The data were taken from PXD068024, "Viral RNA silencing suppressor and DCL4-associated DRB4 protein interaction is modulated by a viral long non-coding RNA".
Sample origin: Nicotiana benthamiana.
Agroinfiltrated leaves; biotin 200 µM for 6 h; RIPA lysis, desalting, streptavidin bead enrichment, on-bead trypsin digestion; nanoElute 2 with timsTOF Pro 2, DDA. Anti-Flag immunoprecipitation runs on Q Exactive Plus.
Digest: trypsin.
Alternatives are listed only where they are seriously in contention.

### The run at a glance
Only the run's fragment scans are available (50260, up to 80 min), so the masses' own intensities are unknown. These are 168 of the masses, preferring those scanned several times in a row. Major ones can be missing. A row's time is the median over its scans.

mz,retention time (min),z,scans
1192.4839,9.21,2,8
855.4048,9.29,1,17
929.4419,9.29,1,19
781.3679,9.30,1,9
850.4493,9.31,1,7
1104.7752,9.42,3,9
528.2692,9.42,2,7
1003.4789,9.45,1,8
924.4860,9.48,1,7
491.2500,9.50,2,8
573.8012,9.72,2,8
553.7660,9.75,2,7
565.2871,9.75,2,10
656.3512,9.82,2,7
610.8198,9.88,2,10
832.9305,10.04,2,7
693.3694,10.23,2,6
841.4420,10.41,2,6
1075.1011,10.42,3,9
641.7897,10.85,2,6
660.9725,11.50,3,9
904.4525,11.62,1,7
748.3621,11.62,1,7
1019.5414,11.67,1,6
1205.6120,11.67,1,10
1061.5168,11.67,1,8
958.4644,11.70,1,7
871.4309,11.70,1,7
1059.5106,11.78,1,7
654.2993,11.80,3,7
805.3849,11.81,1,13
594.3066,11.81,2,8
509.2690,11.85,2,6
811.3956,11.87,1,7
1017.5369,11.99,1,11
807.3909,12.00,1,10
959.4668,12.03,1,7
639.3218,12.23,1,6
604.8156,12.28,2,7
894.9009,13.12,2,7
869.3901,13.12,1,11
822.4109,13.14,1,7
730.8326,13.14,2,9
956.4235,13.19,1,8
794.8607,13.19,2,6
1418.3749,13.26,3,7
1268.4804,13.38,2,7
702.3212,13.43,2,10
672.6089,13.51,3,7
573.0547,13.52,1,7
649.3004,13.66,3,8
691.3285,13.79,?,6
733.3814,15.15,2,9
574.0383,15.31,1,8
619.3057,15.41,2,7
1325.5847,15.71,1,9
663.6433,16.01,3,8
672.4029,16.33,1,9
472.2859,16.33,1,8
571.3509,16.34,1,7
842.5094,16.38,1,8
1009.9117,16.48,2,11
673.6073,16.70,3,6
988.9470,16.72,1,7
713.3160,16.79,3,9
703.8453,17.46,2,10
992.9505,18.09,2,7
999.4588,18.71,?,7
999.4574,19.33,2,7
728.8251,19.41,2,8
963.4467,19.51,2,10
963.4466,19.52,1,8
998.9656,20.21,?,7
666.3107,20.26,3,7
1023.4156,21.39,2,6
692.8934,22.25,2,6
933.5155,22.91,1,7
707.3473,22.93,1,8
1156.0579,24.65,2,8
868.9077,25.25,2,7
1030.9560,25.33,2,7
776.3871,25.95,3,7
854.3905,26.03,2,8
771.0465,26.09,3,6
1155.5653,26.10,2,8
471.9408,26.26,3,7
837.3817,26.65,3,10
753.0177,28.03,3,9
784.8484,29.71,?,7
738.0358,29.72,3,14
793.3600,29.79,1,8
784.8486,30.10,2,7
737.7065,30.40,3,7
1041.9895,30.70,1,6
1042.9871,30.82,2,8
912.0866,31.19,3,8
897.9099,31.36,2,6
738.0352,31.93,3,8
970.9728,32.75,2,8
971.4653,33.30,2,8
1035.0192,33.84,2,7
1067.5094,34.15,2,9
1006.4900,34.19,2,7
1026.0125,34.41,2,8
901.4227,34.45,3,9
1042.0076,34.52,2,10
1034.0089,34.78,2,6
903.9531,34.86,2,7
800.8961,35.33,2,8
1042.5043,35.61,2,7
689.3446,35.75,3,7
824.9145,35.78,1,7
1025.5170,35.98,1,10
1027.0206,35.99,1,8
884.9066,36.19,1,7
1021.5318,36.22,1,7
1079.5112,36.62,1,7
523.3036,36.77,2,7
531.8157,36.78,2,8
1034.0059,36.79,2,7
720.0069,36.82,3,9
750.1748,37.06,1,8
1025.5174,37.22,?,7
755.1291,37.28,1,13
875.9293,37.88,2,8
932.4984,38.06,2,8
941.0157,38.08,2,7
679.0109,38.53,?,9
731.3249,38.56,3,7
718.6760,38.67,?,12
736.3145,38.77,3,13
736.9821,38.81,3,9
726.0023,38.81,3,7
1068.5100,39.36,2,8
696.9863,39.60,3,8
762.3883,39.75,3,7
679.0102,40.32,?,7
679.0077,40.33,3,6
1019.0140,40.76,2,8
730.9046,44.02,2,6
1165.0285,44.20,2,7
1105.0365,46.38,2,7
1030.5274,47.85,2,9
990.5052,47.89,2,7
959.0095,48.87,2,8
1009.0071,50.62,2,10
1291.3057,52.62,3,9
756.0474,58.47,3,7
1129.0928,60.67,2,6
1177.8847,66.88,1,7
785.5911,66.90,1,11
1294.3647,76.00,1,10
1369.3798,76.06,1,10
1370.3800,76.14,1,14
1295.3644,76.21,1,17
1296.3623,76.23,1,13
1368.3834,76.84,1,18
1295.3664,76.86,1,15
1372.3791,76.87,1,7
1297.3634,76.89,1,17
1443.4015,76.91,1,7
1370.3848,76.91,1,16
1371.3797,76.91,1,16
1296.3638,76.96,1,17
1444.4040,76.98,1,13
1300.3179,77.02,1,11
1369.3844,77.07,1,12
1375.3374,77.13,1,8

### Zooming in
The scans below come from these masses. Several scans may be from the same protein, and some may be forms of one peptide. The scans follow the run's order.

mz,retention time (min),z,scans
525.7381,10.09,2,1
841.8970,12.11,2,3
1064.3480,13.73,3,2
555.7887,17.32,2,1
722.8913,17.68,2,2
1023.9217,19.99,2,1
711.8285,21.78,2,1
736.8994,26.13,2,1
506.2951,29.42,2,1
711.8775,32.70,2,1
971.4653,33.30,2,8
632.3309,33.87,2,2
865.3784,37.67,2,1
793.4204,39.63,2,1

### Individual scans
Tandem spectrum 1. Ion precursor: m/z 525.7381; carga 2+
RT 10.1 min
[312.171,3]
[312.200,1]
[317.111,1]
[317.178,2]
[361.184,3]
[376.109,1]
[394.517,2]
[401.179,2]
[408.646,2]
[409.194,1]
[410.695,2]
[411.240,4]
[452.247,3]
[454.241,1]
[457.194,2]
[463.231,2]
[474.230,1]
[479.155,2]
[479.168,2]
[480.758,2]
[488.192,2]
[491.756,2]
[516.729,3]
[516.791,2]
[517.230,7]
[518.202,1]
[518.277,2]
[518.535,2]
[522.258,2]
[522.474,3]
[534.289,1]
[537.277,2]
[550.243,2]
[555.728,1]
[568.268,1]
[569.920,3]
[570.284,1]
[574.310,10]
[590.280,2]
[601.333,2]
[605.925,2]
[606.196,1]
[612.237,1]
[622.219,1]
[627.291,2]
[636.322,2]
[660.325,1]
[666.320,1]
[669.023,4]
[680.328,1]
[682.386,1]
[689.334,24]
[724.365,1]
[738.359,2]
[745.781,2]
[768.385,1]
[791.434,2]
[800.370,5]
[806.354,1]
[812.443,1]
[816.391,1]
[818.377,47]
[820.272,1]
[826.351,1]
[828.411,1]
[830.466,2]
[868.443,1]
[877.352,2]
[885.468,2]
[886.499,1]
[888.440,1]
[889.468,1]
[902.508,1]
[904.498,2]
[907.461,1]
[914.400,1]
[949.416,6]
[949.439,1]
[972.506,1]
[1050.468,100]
Interpreted peaks: 401.179 (y6-NH3(2+)), 411.240 (y3), 516.729 (parent-H2O(2+)), 574.310 (y4), 622.219 (b5-H2O), 689.334 (y5), 800.370 (y6-H2O), 818.377 (y6), 949.416 (y7), 1050.468 (parent)
Candidate: TMEDYVHR, probability 0.99

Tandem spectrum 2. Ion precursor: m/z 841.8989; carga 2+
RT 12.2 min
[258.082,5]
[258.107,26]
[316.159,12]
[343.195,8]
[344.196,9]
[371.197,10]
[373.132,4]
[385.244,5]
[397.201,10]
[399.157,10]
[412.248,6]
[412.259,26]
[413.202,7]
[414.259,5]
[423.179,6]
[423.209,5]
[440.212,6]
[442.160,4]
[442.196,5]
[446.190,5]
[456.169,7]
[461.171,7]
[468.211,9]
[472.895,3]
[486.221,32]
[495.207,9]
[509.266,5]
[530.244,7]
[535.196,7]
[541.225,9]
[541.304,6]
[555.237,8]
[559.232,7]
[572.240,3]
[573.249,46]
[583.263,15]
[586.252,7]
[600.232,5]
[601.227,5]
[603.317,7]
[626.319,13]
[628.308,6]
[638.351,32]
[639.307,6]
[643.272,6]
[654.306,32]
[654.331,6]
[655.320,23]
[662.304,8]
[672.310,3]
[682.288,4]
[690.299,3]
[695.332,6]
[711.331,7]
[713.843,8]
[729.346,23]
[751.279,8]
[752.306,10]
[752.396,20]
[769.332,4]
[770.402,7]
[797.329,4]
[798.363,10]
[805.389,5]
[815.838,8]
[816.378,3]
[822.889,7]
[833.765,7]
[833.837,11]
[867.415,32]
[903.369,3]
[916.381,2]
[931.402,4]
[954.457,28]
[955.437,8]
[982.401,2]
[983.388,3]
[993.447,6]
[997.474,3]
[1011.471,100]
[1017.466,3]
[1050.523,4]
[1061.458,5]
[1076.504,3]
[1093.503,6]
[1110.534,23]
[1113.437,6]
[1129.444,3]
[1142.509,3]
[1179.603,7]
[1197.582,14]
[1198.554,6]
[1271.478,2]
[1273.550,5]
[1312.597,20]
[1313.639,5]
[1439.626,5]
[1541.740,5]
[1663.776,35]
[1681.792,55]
Interpreted peaks: 468.211 (b4-H2O), 486.221 (b4), 555.237 (b5-H2O), 573.249 (b5), 711.331 (b6-H2O), 729.346 (b6), 798.363 (b7-H2O), 816.378 (b7), 867.415 (y7), 954.457 (y8), 1110.534 (y9), 1197.582 (y10), 1198.554 (b11-H2O)
Candidate: [Gln->pyro-Glu]-QRAM[Oxidation]SRSSIEAEYR, probability 0.35 or something unlisted, probability 0.65

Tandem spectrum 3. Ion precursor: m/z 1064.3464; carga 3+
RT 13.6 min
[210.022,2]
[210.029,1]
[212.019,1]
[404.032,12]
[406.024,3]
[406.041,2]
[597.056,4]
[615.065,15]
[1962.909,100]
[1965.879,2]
Interpreted peaks: no ion series assigned
Candidate: none found

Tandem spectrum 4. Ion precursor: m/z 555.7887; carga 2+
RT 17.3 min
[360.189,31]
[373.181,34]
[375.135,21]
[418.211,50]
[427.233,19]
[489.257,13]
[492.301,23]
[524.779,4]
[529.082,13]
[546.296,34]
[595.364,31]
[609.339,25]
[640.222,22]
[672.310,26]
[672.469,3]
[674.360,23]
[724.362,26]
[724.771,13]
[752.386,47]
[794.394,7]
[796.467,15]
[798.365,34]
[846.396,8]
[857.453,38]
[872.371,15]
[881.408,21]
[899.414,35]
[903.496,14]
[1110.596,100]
Interpreted peaks: no ion series assigned
Candidate: none found

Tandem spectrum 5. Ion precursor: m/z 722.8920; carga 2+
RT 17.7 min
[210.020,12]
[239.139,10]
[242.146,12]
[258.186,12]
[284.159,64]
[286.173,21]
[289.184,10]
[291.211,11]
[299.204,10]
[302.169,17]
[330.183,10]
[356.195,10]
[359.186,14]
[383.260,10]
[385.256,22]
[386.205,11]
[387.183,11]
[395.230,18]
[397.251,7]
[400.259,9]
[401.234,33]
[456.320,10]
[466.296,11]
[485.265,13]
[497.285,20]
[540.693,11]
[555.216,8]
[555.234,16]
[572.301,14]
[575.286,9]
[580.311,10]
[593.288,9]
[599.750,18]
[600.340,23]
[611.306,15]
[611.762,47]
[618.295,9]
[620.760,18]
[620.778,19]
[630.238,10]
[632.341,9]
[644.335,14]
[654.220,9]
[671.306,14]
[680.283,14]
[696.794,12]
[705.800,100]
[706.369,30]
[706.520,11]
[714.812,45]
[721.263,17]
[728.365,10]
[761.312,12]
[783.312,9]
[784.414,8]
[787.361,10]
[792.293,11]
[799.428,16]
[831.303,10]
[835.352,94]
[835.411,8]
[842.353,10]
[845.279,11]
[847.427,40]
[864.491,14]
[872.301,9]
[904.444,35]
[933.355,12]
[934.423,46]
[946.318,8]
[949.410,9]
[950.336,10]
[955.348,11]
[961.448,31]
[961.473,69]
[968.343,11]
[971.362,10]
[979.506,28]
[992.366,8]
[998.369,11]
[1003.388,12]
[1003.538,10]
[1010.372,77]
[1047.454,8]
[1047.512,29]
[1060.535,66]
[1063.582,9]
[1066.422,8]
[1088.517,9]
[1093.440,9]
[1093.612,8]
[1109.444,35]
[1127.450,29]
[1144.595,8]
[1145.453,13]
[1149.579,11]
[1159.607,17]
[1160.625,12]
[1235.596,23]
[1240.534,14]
Interpreted peaks: 258.186 (a3), 286.173 (b3), 466.296 (b5-H2O), 580.311 (y11(2+)), 632.341 (y5), 728.365 (y6-H2O), 847.427 (y7), 904.444 (y8), 961.473 (y9), 1060.535 (y10), 1159.607 (y11)
Candidate: TAIVVGGTNISEQR, probability 0.90

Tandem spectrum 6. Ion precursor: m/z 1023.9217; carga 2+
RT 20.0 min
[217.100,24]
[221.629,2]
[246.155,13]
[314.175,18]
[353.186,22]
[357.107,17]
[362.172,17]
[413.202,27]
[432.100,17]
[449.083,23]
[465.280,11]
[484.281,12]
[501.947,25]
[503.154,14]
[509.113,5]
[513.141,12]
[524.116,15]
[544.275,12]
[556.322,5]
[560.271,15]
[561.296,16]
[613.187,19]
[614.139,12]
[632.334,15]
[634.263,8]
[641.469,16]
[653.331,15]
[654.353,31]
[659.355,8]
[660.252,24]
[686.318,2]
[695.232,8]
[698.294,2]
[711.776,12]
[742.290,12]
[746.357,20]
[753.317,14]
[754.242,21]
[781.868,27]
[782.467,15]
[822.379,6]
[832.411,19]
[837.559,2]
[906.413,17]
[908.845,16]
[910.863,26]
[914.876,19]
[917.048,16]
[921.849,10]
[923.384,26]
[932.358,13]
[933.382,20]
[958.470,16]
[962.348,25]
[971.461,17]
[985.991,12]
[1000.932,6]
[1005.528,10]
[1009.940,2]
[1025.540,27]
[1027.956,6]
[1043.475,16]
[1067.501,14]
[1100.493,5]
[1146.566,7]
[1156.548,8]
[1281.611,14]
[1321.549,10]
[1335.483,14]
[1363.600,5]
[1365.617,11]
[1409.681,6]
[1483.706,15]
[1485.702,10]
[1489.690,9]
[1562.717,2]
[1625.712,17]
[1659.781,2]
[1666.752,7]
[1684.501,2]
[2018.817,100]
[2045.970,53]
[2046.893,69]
Interpreted peaks: no ion series assigned
Candidate: not identified
Several fragments fit a peptide of similar m/z: LEAAVAQSEQQGEAALSDAR (2+, m/z 1022.50): 246.155 (y2), 561.296 (y5), 632.334 (y6), 832.411 (y8), 1483.706 (b15), 1489.690 (y14)

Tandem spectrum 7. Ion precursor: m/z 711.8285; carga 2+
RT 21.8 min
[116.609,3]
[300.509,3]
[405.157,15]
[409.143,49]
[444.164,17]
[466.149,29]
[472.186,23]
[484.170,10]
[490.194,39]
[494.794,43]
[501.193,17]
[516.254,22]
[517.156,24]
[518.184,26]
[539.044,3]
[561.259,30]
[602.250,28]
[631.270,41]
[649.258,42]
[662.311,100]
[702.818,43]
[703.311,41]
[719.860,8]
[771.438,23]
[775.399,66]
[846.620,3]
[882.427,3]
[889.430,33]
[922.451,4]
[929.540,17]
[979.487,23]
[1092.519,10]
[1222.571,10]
Interpreted peaks: 444.164 (b4), 484.170 (b5-NH3), 501.193 (b5), 561.259 (y4), 662.311 (y5), 702.818 (parent-H2O(2+)), 703.311 (parent-NH3(2+)), 775.399 (y6), 922.451 (y7), 979.487 (y8), 1222.571 (y10)
Candidate: [Acetyl]-ASNEGFLTEEQR, probability 0.99

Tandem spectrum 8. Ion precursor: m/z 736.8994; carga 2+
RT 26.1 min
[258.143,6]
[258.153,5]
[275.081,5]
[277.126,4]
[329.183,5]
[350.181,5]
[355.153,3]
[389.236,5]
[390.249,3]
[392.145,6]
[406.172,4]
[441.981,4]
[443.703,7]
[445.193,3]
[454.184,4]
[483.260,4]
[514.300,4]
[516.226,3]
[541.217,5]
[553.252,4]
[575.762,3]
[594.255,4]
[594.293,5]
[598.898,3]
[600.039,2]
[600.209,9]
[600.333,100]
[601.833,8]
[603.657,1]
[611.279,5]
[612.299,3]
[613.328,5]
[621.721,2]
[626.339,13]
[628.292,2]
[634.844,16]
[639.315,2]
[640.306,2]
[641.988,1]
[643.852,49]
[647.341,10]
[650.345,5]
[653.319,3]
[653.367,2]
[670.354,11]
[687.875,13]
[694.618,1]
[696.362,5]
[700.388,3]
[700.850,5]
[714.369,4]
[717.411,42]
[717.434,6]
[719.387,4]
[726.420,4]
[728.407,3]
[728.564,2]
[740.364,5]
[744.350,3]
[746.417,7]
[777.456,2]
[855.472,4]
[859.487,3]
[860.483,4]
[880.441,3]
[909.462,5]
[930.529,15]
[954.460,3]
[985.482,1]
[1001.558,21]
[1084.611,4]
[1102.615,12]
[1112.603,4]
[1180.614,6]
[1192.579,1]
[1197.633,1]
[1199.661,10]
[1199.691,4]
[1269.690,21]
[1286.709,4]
Interpreted peaks: 258.143 (y2-H2O), 329.183 (int SQI), 389.236 (y3), 600.333 (y11(2+)), 634.844 (y12-H2O(2+)), 639.315 (b7-H2O), 640.306 (b7-NH3), 643.852 (y12(2+)), 700.388 (y6-NH3), 717.411 (y6), 930.529 (y8), 954.460 (b10-NH3), 1001.558 (y9), 1084.611 (y10-H2O), 1102.615 (y10), 1180.614 (b12-NH3), 1197.633 (b12), 1199.661 (y11), 1269.690 (y12-NH3), 1286.709 (y12)
Candidate: VSSPTANVSQILEK, probability 0.99

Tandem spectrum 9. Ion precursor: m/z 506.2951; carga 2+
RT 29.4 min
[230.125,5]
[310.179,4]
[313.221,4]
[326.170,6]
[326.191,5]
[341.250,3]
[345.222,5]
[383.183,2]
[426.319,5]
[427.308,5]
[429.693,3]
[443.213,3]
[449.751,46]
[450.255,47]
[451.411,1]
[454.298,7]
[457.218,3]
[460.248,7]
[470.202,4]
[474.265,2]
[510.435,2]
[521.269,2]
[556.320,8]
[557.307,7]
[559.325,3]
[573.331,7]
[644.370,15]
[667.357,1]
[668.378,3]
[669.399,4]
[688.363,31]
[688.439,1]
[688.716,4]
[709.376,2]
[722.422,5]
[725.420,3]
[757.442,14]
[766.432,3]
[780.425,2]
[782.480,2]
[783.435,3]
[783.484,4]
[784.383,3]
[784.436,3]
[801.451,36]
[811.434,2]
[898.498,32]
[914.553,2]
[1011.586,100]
Interpreted peaks: 326.170 (int PLD), 345.222 (y3), 443.213 (int DIDV), 449.751 (y8(2+)), 450.255 (y8(2+) iso1), 460.248 (y4), 573.331 (y5), 667.357 (b6), 688.363 (y6), 766.432 (b7), 783.435 (y7-H2O), 801.451 (y7), 898.498 (y8)
Candidate: LPLDIDVAR, probability 0.99

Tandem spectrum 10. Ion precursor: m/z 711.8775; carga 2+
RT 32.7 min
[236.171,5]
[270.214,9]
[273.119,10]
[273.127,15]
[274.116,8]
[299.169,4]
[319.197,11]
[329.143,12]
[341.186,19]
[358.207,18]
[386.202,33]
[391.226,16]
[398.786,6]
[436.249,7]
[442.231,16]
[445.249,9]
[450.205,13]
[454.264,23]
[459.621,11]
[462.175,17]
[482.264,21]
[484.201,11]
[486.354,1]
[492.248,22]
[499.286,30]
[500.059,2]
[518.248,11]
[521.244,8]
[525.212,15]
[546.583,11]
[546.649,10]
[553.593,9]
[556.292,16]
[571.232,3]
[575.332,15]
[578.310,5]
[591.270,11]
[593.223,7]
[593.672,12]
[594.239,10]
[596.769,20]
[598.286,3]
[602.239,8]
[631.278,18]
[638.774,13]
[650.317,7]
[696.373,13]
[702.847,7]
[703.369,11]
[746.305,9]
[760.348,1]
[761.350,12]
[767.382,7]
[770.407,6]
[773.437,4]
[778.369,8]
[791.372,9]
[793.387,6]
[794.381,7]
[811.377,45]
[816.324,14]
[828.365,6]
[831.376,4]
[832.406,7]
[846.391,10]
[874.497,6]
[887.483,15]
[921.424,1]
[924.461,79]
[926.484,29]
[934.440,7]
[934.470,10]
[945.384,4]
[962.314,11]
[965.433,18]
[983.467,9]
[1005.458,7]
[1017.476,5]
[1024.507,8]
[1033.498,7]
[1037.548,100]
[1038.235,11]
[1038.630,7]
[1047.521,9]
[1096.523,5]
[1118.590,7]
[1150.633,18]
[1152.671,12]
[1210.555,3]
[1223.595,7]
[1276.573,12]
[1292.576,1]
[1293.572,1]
Interpreted peaks: 273.119 (b3), 299.169 (int ANL), 319.197 (y3), 358.207 (a4), 386.202 (b4), 482.264 (y4), 499.286 (b5), 703.369 (parent-NH3(2+)), 811.377 (y7), 924.461 (y8), 1037.548 (y9), 1150.633 (y10)
Candidate: SANLLLDDVYTAK, probability 0.99

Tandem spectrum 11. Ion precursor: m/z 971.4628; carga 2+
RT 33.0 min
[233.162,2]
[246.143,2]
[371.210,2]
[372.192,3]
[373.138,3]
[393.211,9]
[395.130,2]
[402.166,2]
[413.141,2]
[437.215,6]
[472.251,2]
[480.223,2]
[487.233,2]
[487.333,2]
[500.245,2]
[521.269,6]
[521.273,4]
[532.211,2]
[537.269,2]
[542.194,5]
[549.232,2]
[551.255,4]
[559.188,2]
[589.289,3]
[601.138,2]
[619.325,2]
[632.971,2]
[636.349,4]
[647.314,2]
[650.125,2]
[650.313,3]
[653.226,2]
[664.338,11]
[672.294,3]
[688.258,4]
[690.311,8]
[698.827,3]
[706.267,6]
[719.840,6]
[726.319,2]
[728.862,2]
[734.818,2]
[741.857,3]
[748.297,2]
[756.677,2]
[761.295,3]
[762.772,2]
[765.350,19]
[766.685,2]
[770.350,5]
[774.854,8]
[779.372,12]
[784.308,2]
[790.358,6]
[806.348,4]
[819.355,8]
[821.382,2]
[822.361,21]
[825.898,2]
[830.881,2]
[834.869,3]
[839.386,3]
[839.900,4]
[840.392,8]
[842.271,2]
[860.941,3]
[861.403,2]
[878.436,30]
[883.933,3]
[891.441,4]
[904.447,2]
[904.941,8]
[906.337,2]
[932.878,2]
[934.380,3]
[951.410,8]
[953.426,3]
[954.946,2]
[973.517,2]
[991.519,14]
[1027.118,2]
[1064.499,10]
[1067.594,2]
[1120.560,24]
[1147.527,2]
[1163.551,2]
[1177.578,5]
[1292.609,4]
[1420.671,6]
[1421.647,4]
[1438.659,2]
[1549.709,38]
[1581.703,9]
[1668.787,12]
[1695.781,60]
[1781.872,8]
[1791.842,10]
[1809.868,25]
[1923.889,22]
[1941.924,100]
Interpreted peaks: no ion series assigned
Candidate: unidentified

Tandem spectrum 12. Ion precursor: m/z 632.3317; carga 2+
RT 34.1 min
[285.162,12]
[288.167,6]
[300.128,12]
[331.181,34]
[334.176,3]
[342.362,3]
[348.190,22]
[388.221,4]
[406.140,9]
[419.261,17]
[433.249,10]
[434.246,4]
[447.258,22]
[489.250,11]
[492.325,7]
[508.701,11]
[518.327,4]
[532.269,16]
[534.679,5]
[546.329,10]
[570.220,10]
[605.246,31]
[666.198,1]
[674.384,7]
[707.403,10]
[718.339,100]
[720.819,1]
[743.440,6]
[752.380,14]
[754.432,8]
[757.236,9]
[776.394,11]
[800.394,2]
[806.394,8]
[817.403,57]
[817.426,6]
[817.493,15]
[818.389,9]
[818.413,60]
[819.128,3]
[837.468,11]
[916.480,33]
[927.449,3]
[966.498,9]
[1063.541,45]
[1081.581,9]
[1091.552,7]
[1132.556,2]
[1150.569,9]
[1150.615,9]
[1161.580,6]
Interpreted peaks: 334.176 (int SFV), 348.190 (b3), 419.261 (a4), 447.258 (b4), 532.269 (y9(2+)), 546.329 (b5), 605.246 (y5), 718.339 (y6), 817.403 (y7), 916.480 (y8), 1063.541 (y9), 1132.556 (y10-H2O), 1150.569 (y10)
Candidate: ISFVVLDEADR, probability 0.99

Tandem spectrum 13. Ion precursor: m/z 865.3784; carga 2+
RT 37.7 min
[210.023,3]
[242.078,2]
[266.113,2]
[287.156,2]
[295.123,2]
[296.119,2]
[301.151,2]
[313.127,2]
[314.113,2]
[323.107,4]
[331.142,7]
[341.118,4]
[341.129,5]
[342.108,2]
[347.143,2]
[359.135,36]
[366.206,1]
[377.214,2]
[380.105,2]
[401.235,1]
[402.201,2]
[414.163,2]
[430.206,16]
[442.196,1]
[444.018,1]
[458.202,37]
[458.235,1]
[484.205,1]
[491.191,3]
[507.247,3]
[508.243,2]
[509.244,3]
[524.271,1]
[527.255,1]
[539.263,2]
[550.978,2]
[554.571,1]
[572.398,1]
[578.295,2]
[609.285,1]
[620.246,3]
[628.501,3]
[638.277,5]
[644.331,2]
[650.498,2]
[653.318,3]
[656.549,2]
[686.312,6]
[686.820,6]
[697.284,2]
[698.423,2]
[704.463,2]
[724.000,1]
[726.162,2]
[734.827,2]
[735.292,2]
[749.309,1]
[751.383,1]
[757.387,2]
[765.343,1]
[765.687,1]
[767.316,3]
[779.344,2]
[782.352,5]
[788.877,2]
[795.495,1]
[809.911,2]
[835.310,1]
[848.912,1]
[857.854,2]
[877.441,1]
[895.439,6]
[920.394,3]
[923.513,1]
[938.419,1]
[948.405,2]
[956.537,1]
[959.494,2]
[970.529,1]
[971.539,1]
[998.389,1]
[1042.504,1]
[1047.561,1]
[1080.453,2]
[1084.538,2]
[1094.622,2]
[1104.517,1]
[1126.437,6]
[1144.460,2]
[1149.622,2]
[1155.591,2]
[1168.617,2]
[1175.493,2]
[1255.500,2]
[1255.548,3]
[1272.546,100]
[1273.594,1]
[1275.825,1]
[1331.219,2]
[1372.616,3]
Interpreted peaks: no ion series assigned
Candidate: no confident match

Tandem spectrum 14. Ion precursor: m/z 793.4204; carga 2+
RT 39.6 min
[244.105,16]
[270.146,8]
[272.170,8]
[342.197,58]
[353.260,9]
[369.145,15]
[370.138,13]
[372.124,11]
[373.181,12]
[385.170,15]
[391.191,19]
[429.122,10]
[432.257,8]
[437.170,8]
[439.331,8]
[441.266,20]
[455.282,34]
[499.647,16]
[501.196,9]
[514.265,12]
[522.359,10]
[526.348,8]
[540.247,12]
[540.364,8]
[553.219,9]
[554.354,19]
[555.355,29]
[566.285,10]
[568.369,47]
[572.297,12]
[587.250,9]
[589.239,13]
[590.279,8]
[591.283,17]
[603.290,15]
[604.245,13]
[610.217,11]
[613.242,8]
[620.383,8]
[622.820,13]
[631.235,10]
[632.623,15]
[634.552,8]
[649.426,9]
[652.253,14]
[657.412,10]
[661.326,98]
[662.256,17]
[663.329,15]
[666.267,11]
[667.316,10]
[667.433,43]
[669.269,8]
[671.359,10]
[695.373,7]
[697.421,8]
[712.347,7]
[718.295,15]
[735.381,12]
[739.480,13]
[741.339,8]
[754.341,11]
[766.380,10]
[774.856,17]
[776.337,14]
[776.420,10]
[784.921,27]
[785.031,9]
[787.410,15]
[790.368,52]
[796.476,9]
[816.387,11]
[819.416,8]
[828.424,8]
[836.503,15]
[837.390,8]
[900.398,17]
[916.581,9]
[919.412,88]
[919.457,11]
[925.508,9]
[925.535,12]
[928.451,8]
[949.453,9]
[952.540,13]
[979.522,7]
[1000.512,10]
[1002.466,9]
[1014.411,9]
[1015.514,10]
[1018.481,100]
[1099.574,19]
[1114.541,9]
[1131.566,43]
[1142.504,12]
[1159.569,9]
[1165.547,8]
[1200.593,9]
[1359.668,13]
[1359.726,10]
Interpreted peaks: 342.197 (b3), 373.181 (y3-H2O), 391.191 (y3), 441.266 (int DLLV), 455.282 (b4), 566.285 (y10(2+)), 568.369 (b5), 590.279 (y5), 622.820 (y11(2+)), 649.426 (b6-H2O), 661.326 (y6), 667.433 (b6), 784.921 (parent-NH3(2+)), 790.368 (y7), 796.476 (b7), 919.412 (y8), 925.535 (b8), 1018.481 (y9), 1114.541 (y10-NH3), 1131.566 (y10), 1359.668 (y12)
Candidate: LLDLLVEEAAQSER, probability 0.99

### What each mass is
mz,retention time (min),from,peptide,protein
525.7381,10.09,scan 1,TMEDYVHR,RNA helicase (A0A1S3Y0W2)
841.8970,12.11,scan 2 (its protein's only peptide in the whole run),[Gln->pyro-Glu]-QRAM[Oxidation]SRSSIEAEYR (only a guess),"Uncharacterized mitochondrial protein AtMg00810-like (A0A1S4BIA7), if the peptide is right (rests on one peptide)"
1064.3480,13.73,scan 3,unlabelled,-
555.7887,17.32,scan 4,unlabelled,-
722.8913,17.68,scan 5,TAIVVGGTNISEQR,RNA helicase (A0A1S3Y0W2)
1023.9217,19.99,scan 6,unlabelled,-
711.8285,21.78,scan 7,[Acetyl]-ASNEGFLTEEQR,Uncharacterized protein LOC104238430 (A0A1U7XVU5)
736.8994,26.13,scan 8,VSSPTANVSQILEK,RNA helicase (A0A1S3Y0W2)
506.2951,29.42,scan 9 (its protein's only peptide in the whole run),LPLDIDVAR,Uncharacterized protein LOC104215981 (A0A1U7VQS7) (rests on one peptide)
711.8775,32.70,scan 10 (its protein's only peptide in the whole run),SANLLLDDVYTAK,Wall-associated receptor kinase 2-like (A0A1U7X0R4) (rests on one peptide)
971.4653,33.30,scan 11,unlabelled,-
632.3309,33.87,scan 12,ISFVVLDEADR,RNA helicase (A0A1S3Y0W2)
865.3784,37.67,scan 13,unlabelled,-
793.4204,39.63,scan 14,LLDLLVEEAAQSER,RNA helicase (A0A1S3Y0W2)

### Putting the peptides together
- Scans 1, 5, 8, 12 and 14: 5 peptides of RNA helicase (LOC107770906, A0A1S3Y0W2, Nicotiana tabacum). These scans cover residues 240-253, 284-294, 347-360, 370-383 and 468-475 of its 579 residues.